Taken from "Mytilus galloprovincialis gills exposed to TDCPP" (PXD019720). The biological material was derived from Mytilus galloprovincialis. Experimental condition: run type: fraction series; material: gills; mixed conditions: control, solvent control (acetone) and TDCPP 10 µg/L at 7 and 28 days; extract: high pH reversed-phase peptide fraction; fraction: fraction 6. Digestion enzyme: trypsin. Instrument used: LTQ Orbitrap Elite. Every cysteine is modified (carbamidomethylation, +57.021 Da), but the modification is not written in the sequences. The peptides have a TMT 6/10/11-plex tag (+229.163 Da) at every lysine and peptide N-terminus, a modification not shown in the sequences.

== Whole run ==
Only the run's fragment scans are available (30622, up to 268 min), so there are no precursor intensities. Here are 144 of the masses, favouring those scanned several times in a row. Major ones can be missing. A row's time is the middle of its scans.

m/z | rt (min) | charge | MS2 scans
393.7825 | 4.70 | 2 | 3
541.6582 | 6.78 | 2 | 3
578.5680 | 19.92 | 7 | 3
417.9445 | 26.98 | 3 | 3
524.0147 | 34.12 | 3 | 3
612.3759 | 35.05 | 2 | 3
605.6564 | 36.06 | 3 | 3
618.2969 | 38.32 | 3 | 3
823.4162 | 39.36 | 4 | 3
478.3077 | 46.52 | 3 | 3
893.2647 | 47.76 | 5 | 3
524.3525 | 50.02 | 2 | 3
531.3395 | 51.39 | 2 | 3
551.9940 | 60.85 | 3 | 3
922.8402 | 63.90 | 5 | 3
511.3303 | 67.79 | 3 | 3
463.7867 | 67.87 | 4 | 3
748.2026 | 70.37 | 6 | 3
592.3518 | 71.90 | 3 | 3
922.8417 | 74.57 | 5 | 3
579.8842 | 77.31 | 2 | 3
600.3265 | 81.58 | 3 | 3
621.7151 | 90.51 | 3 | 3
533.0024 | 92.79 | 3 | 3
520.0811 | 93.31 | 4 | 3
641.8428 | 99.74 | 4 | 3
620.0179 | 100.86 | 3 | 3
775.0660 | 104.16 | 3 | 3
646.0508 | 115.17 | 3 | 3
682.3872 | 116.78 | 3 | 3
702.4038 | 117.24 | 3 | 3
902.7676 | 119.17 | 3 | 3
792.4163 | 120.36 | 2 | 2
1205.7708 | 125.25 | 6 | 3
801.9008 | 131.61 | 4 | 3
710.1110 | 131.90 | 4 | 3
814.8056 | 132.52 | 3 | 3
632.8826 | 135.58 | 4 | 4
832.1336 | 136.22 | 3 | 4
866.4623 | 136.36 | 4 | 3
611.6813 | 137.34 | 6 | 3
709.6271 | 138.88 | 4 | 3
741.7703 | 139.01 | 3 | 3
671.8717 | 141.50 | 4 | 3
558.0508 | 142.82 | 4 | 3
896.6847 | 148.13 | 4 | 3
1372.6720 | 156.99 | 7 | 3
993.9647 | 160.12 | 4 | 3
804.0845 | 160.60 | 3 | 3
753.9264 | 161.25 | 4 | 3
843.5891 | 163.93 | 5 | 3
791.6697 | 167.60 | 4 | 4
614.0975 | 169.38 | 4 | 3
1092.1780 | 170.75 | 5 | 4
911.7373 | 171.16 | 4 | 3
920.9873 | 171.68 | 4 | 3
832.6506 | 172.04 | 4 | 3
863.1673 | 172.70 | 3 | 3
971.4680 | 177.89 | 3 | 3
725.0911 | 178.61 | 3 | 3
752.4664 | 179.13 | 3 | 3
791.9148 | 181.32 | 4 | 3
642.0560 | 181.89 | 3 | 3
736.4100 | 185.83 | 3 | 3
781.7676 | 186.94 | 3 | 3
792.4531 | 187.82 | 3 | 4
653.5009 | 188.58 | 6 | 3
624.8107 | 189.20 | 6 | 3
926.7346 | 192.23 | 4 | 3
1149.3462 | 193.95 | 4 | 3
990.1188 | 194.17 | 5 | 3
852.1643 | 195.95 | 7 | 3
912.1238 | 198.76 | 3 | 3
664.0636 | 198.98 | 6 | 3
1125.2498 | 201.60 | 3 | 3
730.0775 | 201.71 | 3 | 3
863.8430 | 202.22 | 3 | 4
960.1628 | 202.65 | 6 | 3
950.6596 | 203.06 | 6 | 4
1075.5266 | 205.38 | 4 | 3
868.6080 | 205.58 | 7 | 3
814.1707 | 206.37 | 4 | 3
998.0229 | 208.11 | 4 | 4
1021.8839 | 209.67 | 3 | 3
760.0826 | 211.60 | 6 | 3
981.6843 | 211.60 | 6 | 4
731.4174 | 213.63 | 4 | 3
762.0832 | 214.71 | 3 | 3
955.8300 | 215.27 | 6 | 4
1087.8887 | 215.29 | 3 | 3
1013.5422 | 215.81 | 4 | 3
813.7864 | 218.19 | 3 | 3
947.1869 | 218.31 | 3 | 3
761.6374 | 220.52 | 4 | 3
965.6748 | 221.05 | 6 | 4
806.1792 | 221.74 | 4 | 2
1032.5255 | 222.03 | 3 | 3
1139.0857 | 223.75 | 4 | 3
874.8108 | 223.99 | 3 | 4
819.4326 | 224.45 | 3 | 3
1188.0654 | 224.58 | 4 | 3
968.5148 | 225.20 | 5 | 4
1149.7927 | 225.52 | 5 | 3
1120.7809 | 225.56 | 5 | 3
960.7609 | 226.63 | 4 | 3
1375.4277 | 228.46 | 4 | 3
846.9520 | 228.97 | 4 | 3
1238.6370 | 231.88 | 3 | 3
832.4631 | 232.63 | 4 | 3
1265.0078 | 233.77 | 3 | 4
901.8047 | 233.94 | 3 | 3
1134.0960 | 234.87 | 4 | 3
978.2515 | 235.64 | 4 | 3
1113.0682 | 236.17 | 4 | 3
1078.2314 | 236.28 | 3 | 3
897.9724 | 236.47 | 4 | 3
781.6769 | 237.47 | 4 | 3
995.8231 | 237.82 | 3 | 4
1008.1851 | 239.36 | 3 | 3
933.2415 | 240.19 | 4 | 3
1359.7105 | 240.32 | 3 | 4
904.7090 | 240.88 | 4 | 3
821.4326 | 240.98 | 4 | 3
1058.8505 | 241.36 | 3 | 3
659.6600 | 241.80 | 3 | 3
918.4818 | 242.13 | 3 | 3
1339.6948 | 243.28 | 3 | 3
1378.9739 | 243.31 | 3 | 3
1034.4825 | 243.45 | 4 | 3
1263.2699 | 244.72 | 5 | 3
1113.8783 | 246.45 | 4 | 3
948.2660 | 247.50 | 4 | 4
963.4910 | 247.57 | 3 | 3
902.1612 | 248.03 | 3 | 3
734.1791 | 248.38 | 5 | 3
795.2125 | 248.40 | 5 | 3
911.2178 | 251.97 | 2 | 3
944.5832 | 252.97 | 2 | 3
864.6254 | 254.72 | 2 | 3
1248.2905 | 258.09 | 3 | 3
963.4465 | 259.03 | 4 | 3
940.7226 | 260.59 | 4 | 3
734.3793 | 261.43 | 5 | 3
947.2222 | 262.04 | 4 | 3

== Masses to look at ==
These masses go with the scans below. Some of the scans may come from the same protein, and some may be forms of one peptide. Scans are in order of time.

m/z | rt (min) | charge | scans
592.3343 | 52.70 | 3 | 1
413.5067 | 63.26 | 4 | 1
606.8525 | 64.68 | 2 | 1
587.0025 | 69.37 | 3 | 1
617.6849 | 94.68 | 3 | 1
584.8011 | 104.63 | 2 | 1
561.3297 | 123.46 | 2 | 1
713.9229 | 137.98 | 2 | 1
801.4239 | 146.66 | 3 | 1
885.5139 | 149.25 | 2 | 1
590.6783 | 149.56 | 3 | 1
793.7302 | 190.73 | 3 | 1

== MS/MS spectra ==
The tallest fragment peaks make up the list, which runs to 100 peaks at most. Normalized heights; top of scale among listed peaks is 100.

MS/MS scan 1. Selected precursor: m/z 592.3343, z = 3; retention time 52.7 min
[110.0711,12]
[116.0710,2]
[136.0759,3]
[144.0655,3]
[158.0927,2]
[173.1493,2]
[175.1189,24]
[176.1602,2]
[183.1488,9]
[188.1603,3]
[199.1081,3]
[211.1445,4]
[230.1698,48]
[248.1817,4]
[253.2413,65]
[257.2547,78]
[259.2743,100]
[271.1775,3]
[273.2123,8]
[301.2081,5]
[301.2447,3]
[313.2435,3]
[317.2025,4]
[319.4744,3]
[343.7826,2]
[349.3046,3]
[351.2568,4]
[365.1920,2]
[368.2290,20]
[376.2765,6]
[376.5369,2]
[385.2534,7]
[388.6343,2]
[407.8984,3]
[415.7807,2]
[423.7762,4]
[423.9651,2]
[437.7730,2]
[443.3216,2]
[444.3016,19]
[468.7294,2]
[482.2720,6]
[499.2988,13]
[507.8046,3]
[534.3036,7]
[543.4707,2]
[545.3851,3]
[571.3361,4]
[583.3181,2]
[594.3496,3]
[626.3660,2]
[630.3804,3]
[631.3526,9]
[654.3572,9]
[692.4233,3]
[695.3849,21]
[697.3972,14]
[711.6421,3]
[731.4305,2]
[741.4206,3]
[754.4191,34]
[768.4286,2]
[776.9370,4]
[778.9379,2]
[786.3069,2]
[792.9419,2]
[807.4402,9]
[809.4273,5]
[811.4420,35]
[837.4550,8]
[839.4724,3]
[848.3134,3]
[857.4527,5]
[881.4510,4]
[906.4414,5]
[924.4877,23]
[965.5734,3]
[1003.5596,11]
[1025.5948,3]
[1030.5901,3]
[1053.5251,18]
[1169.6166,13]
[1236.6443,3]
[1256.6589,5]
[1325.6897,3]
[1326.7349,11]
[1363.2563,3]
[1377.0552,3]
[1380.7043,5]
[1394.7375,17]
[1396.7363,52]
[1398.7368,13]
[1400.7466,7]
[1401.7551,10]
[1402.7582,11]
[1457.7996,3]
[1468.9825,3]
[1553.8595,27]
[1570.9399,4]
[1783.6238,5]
Putative peptide: AKESM[Oxidation]GPTNPIR (99%)
Ions assigned:
- y1-17, 158.0927
- y1, 175.1189
- intact tag, 230.1698
- y2-17, 271.1775
- a1, 273.2123
- b1, 301.2081
- y3-17, 368.2290
- y3, 385.2534
- b4^2, 437.7730
- y4-17, 482.2720
- y4, 499.2988
- y5-17, 583.3181
- y6, 697.3972
- y7, 754.4191
- y8-64, 837.4550
- y9-64, 924.4877
- b5-18, 1003.5596
- y10-64, 1053.5251
- b9-64, 1326.7349

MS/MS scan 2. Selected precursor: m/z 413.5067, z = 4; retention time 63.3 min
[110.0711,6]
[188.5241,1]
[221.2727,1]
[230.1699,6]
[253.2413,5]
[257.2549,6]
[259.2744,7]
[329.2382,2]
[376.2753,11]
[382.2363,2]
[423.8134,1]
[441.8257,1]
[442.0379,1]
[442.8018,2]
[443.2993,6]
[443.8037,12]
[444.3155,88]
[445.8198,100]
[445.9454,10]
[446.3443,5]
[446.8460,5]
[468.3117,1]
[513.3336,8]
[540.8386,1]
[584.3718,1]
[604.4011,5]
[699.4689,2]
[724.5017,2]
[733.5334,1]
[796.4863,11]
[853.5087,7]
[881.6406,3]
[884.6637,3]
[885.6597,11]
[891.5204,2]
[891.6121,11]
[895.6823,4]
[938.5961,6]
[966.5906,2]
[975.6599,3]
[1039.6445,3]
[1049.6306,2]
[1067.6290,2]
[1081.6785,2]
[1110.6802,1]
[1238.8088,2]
Putative peptide: VSVPTPRTAHK (90%)
Ions assigned:
- imm. H, 110.0711
- intact tag, 230.1699
- b1, 329.2382
- y1, 376.2753
- y2, 513.3336
- y3, 584.3718
- a7, 938.5961
- b7, 966.5906
- b8-18, 1049.6306

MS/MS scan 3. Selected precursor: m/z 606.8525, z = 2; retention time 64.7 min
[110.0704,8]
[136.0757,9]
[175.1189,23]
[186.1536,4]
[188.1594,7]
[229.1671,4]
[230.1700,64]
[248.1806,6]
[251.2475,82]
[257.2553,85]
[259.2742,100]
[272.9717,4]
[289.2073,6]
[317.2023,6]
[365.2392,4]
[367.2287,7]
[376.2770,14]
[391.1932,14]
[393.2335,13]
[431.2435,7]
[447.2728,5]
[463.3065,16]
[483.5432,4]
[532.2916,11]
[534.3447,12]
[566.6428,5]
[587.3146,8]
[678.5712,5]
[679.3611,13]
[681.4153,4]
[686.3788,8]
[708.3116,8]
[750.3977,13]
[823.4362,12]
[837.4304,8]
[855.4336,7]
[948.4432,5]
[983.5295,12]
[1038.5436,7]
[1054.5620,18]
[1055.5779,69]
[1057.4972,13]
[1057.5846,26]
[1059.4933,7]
Putative peptide: SNTFASK (90%)
Ions assigned:
- intact tag, 230.1700
- a1, 289.2073
- b1, 317.2023
- y1, 376.2770
- b2, 431.2435
- y2, 463.3065
- b3, 532.2916
- y3, 534.3447
- b4, 679.3611
- y4, 681.4153
- b5, 750.3977
- b6, 837.4304

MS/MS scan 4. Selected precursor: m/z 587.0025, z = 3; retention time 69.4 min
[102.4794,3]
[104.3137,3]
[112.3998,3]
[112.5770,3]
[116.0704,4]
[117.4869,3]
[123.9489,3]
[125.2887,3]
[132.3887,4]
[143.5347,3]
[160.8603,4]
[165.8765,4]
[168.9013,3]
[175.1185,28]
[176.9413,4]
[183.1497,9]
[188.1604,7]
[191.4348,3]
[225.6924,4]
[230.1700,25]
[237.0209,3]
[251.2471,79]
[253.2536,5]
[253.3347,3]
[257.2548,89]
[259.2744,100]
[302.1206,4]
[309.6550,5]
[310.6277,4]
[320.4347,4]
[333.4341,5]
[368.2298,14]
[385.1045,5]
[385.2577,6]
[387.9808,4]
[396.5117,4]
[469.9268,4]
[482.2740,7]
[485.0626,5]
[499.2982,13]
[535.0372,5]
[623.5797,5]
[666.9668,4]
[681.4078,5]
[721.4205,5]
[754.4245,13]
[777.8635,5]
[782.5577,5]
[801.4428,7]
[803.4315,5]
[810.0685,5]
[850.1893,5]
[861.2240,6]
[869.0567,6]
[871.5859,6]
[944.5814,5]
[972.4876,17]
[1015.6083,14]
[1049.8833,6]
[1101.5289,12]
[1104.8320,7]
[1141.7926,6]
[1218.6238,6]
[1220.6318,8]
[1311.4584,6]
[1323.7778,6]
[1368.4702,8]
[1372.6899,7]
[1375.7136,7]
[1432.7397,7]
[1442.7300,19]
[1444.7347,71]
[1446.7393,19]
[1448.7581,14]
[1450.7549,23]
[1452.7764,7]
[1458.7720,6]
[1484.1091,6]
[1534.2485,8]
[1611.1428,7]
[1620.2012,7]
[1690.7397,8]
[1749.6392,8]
Against scan 1, the neutral mass is about 16.00 Da lighter. Recurring here: that scan's y1, y3, y4 and y7.
Putative peptide: AKESMGPTNPIR (90%)
Ions assigned:
- y1, 175.1185
- intact tag, 230.1700
- y3-17, 368.2298
- y3, 385.2577
- y4-17, 482.2740
- y4, 499.2982
- y7, 754.4245
- y9, 972.4876
- y10, 1101.5289
- y11, 1458.7720

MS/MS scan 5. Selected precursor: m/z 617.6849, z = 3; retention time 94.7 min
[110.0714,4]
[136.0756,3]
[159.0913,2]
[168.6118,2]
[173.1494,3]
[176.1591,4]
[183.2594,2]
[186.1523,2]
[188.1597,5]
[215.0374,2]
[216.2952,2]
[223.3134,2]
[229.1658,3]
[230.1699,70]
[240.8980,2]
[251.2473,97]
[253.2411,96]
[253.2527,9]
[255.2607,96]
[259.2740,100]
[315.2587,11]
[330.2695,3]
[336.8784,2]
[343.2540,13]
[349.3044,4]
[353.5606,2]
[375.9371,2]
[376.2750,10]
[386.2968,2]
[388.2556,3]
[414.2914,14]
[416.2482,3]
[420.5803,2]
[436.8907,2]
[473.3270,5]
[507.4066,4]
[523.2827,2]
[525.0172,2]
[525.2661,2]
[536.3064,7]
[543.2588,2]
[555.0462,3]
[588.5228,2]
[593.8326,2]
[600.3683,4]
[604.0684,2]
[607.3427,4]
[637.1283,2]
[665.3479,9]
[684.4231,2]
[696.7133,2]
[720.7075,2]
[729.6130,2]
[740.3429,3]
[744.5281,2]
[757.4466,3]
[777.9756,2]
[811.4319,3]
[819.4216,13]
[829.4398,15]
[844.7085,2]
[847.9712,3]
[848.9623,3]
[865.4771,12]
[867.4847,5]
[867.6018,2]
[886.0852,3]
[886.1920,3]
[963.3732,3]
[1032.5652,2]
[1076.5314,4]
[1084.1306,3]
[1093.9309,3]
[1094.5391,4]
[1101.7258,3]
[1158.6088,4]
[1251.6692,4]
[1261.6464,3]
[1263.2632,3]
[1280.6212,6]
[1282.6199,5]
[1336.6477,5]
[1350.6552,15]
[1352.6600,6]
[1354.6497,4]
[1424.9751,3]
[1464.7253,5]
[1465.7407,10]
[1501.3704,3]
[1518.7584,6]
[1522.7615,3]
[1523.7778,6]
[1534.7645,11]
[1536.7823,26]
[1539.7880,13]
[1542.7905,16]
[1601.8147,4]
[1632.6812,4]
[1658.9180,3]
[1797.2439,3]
Putative peptide: IAWNDKECK (90%)
Ions assigned:
- imm. W, 159.0913
- intact tag, 230.1699
- a1, 315.2587
- b1, 343.2540
- y1, 376.2750
- a2, 386.2968
- b2, 414.2914
- y2, 536.3064
- b3, 600.3683
- y3, 665.3479
- b5-18, 811.4319
- b5, 829.4398
- y6, 1251.6692

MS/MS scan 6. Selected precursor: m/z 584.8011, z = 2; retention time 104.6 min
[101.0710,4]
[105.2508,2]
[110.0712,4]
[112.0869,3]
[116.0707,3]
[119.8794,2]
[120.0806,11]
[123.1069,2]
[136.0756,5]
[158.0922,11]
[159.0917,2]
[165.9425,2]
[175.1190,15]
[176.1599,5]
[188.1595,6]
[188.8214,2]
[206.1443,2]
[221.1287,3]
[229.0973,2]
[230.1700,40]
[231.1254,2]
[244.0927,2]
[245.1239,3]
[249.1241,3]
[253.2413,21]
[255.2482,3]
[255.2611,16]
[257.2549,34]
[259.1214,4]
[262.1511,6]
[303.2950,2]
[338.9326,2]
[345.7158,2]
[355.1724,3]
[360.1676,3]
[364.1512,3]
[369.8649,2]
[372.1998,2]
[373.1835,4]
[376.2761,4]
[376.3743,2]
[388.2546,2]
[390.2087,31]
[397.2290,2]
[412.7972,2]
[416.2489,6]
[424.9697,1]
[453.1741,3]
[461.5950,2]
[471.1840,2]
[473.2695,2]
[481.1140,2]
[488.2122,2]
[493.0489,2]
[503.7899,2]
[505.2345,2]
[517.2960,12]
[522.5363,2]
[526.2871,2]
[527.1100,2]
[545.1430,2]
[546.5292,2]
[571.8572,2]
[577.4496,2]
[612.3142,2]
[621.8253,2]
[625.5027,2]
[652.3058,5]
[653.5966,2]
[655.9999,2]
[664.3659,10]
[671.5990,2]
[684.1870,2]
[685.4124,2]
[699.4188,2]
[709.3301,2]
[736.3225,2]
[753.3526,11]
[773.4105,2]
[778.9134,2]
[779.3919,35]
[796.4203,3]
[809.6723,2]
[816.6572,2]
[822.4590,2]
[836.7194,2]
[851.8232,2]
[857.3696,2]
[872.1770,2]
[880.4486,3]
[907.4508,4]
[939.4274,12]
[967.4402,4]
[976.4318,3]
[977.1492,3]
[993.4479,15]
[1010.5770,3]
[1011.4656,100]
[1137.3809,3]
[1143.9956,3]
Putative peptide: WTFDQSR (99%)
Ions assigned:
- imm. Q, 101.0710
- imm. R-17, 112.0869
- imm. F, 120.0806
- y1-17, 158.0922
- imm. W, 159.0917
- y1, 175.1190
- intact tag, 230.1700
- y2-17, 245.1239
- y2, 262.1511
- internal TFD, 364.1512
- y3-18, 372.1998
- y3-17, 373.1835
- a1, 388.2546
- y3, 390.2087
- b1, 416.2489
- y4-17, 488.2122
- y4, 505.2345
- b2, 517.2960
- y5, 652.3058
- b3, 664.3659
- y6-17, 736.3225
- y6, 753.3526
- b4, 779.3919
- b5, 907.4508

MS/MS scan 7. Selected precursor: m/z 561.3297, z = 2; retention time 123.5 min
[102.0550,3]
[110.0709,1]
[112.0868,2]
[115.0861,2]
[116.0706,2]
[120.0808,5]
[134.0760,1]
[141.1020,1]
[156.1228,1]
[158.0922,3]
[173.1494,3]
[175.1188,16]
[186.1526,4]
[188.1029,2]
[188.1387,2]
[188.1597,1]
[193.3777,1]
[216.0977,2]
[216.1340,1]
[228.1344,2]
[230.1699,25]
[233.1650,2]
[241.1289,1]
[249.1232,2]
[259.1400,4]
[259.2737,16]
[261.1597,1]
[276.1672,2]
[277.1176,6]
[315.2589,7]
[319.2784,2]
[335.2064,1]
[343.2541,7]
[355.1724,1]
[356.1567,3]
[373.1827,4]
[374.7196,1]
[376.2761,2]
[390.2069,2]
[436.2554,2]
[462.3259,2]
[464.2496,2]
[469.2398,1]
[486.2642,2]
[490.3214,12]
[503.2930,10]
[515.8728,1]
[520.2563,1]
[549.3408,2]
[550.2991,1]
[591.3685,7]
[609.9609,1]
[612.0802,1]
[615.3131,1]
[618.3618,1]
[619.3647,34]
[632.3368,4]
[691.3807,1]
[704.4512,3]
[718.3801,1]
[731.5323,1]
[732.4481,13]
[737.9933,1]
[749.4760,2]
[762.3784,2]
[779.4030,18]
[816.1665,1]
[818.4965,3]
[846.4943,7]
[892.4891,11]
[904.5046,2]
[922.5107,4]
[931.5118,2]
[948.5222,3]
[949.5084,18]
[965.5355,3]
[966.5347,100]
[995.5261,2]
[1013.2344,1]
Putative peptide: IFQ[Deamidated]LSQR (98%)
Ions assigned:
- imm. R-17, 112.0868
- imm. F, 120.0808
- y1-17, 158.0922
- y1, 175.1188
- intact tag, 230.1699
- a1, 315.2589
- b1, 343.2541
- y3-17, 373.1827
- y3, 390.2069
- a2, 462.3259
- y4-17, 486.2642
- b2, 490.3214
- y4, 503.2930
- a3, 591.3685
- y5-17, 615.3131
- b3, 619.3647
- y5, 632.3368
- a4, 704.4512
- b4, 732.4481
- y6-17, 762.3784
- y6, 779.4030

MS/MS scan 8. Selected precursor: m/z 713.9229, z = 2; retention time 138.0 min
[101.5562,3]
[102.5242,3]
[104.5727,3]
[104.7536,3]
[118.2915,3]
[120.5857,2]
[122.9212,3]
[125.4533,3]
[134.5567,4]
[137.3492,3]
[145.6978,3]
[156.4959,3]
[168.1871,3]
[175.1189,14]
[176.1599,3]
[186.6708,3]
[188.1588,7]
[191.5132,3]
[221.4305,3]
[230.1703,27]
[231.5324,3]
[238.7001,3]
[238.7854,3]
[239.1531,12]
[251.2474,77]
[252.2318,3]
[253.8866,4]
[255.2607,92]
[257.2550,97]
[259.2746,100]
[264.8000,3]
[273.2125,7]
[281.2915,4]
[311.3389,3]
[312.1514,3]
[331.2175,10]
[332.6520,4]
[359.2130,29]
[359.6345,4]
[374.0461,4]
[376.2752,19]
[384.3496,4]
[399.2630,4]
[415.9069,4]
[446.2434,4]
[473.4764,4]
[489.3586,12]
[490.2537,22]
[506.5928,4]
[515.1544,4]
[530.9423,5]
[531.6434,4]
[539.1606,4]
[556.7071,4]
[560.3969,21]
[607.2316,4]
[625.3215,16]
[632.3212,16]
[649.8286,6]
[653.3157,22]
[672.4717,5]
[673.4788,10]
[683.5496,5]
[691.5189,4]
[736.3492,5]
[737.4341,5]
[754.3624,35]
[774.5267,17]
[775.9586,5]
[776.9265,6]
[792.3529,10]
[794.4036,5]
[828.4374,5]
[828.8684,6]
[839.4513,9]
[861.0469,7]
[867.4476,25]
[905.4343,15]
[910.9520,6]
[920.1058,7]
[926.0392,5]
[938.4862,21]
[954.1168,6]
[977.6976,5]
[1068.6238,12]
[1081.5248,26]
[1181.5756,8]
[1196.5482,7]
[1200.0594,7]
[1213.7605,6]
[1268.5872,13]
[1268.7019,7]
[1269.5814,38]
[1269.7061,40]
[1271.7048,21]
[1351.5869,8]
Putative peptide: EMYTLALK (99%)
Ions assigned:
- intact tag, 230.1703
- a1, 331.2175
- b1, 359.2130
- y1, 376.2752
- internal TLAL, 399.2630
- y2, 489.3586
- b2, 490.2537
- y3, 560.3969
- a3, 625.3215
- b3, 653.3157
- y4, 673.4788
- b4-18, 736.3492
- b4, 754.3624
- y5, 774.5267
- a5, 839.4513
- b5, 867.4476
- b6, 938.4862
- y7, 1068.6238

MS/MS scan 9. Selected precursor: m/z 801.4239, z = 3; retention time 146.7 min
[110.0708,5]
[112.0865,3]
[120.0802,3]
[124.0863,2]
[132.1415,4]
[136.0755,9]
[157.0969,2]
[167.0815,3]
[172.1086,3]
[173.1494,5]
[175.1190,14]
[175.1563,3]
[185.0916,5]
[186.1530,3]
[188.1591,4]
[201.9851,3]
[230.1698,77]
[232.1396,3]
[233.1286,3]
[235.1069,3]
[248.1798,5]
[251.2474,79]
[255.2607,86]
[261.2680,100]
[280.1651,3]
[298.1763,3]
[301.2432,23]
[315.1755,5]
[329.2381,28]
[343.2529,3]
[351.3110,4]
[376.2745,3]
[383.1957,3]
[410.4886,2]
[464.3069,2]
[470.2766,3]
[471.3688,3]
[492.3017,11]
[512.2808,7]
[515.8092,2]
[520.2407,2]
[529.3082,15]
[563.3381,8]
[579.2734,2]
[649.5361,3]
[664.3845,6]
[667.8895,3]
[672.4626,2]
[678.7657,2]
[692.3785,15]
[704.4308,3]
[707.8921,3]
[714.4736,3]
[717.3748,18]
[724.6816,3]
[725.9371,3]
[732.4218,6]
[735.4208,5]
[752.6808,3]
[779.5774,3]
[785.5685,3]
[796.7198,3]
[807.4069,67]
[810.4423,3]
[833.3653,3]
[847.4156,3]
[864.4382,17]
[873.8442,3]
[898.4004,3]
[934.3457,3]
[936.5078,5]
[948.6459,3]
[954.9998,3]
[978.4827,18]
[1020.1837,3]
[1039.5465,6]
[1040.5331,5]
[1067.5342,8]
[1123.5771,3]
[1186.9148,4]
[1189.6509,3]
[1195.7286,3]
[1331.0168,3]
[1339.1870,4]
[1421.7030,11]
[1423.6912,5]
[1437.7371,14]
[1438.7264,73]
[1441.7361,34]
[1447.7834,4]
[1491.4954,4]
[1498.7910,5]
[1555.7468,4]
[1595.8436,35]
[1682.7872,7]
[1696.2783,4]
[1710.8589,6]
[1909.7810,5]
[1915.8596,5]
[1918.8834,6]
Putative peptide: VYAEDPYKNFGMPSIGR (99%)
Ions assigned:
- imm. R-17, 112.0865
- imm. F, 120.0802
- imm. Y, 136.0755
- y1, 175.1190
- intact tag, 230.1698
- y2, 232.1396
- internal PSI-18, 280.1651
- internal PSI, 298.1763
- a1, 301.2432
- b1, 329.2381
- a2, 464.3069
- b2, 492.3017
- y5-17, 512.2808
- y5, 529.3082
- b3, 563.3381
- a4, 664.3845
- b4, 692.3785
- y7, 717.3748
- internal PYKN, 732.4218
- b5, 807.4069
- y8-17, 847.4156
- y8, 864.4382
- internal PYKNFG, 936.5078
- y9, 978.4827
- b7, 1067.5342
- y11, 1498.7910
- y12, 1595.8436

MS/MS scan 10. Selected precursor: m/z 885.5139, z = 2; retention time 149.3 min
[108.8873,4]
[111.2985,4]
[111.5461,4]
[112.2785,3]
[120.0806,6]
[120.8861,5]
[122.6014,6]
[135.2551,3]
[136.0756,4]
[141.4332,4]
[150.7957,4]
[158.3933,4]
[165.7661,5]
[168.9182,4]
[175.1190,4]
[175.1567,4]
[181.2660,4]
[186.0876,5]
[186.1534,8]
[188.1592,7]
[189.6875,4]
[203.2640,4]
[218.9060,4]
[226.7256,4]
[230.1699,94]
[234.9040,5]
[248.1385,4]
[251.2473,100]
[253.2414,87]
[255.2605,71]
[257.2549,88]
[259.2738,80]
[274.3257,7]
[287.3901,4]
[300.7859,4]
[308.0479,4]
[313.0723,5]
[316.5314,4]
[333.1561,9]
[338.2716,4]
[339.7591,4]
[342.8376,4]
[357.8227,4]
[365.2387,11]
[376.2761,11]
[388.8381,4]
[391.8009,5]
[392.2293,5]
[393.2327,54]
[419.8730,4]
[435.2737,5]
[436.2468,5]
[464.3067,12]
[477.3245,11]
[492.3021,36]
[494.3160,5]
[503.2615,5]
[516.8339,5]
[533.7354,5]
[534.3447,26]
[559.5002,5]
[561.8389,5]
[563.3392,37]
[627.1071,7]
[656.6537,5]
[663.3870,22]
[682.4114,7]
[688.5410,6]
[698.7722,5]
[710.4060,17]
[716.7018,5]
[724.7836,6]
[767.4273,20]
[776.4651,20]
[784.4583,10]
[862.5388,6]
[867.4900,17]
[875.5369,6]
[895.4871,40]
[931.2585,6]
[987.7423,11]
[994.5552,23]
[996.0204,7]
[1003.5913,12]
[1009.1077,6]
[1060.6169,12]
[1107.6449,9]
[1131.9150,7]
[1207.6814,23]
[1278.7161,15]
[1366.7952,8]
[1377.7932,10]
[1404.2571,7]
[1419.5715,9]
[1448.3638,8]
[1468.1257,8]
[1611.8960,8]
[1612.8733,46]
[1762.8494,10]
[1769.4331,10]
Putative peptide: YVAFGQVIEGTK (99%)
Ions assigned:
- imm. F, 120.0806
- imm. Y, 136.0756
- intact tag, 230.1699
- internal FGQ, 333.1561
- a1, 365.2387
- y1, 376.2761
- b1, 393.2327
- a2, 464.3067
- y2, 477.3245
- b2, 492.3021
- y3, 534.3447
- b3, 563.3392
- y4, 663.3870
- a4, 682.4114
- b4, 710.4060
- b5, 767.4273
- y5, 776.4651
- a6, 867.4900
- y6, 875.5369
- b6, 895.4871
- b7, 994.5552
- y7, 1003.5913
- y8, 1060.6169
- b8, 1107.6449
- y9, 1207.6814
- y10, 1278.7161
- y11, 1377.7932

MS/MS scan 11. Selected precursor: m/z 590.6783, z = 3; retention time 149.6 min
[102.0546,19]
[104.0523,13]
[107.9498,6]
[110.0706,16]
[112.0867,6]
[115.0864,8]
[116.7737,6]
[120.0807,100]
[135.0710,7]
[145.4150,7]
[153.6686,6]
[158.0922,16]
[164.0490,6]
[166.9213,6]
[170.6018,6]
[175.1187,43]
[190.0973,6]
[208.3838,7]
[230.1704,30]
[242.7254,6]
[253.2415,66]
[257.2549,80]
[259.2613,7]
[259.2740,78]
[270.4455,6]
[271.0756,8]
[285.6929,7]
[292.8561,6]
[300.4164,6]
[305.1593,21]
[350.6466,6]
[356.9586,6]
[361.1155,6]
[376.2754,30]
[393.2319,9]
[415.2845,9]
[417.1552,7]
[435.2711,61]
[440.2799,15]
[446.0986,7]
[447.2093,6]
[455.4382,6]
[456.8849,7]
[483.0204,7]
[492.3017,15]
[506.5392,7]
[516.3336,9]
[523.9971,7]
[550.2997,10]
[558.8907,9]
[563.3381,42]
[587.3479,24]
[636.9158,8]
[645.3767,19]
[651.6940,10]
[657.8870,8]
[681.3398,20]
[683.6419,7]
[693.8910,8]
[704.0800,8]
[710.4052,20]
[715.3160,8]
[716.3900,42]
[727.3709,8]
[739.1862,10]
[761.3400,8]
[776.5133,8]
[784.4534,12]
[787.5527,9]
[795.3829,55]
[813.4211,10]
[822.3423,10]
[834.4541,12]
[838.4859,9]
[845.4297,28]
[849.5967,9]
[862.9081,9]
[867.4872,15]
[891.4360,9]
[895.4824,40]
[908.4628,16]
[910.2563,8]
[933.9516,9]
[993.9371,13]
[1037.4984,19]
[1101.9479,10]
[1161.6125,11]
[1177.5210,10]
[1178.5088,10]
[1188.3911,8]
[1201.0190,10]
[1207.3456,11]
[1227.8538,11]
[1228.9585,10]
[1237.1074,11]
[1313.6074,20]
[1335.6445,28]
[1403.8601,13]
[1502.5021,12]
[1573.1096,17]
Same neutral mass as scan 10, at another charge and at about the same time. Recurring here: scan 10's b1, b2, b3, b4, b6 and y1.
Putative peptide: YVAFGQVIEGTK (98%)
Ions assigned:
- imm. E, 102.0546
- imm. F, 120.0807
- intact tag, 230.1704
- y1, 376.2754
- b1, 393.2319
- b2, 492.3017
- y3-18, 516.3336
- b3, 563.3381
- y4-18, 645.3767
- b4, 710.4052
- a6, 867.4872
- b6, 895.4824
Looks chimeric with: ARFEELNMDLFR, 3+, precursor 590.65. Ions: y1 175.1187, y3 435.2711, y4 550.2997, y5 681.3398, y6 795.3829, y7 908.4628, y10 1313.6074, b9 1335.6445

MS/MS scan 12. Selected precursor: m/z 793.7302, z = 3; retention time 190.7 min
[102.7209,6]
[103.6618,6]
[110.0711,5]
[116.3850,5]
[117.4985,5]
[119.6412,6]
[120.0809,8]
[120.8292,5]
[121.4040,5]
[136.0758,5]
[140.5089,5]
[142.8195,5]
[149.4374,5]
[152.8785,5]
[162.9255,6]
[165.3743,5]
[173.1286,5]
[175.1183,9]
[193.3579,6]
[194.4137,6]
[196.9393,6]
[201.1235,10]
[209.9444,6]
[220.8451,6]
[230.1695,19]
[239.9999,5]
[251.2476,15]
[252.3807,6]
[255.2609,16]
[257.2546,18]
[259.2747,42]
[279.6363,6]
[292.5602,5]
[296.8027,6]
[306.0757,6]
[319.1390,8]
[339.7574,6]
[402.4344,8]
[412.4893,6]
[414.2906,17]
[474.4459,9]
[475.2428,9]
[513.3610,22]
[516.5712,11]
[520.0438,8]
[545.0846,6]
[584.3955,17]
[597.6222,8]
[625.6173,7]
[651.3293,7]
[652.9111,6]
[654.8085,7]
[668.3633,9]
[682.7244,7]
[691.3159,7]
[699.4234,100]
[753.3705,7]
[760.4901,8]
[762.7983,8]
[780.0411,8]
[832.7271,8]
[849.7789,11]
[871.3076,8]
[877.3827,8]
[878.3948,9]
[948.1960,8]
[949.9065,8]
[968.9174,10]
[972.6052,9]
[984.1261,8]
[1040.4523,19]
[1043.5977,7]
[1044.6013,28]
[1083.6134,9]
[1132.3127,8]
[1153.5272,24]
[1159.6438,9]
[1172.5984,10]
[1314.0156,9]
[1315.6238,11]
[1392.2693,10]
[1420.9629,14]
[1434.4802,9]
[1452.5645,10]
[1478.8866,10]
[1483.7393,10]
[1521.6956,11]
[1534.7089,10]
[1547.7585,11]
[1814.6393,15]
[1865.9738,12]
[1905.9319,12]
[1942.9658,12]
Putative peptide: AIVADPNQGMIYWTDWNR (99%)
Ions assigned:
- imm. Y, 136.0758
- y1, 175.1183
- intact tag, 230.1695
- b2, 414.2906
- y3, 475.2428
- b3, 513.3610
- b4, 584.3955
- y5, 691.3159
- b5, 699.4234
- y6, 877.3827
- y7, 1040.4523
- y8, 1153.5272

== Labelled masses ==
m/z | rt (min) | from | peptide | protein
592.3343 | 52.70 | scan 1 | AKESM[Oxidation]GPTNPIR | 14-3-3 protein gamma/eta (A0A8B6CDR3)
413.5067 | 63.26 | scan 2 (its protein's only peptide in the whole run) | VSVPTPRTAHK | Uncharacterized protein (A0A8B6DWK4) (rests on one peptide)
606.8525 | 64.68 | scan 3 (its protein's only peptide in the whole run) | SNTFASK | Nucleoporin NUP35 (A0A8B6BQ18) (rests on one peptide)
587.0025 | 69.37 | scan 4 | AKESMGPTNPIR | 14-3-3 protein gamma/eta (A0A8B6CDR3)
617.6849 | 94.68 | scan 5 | IAWNDKECK | Propionyl-CoA carboxylase alpha chain, mitochondrial (A0A8B6EHM7)
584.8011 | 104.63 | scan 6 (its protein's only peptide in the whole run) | WTFDQSR | C-type lectin domain-containing protein (A0A8B6GMF2) (rests on one peptide)
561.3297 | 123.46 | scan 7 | IFQ[Deamidated]LSQR | Propionyl-CoA carboxylase alpha chain, mitochondrial (A0A8B6EHM7)
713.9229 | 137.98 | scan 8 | EMYTLALK | Actin related protein 2/3 complex, subunit 3 (A0A8B6CW29)
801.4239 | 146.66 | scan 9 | VYAEDPYKNFGMPSIGR | Propionyl-CoA carboxylase alpha chain, mitochondrial (A0A8B6EHM7)
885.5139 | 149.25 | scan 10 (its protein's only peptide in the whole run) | YVAFGQVIEGTK | Peptidyl-prolyl cis-trans isomerase-like 6 (A0A8B6E5K7) (rests on one peptide)
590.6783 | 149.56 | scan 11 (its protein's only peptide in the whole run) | YVAFGQVIEGTK | Peptidyl-prolyl cis-trans isomerase-like 6 (A0A8B6E5K7) (rests on one peptide)
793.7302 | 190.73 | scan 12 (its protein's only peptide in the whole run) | AIVADPNQGMIYWTDWNR | Nidogen (Entactin) (A0A8B6DPC7) (rests on one peptide)

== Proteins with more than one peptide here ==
- Scans 5, 7 and 9: 3 peptides of Propionyl-CoA carboxylase alpha chain, mitochondrial (MGAL_10B025747, A0A8B6EHM7). These scans cover residues 442-450, 579-595 and 793-799 of its 908 residues.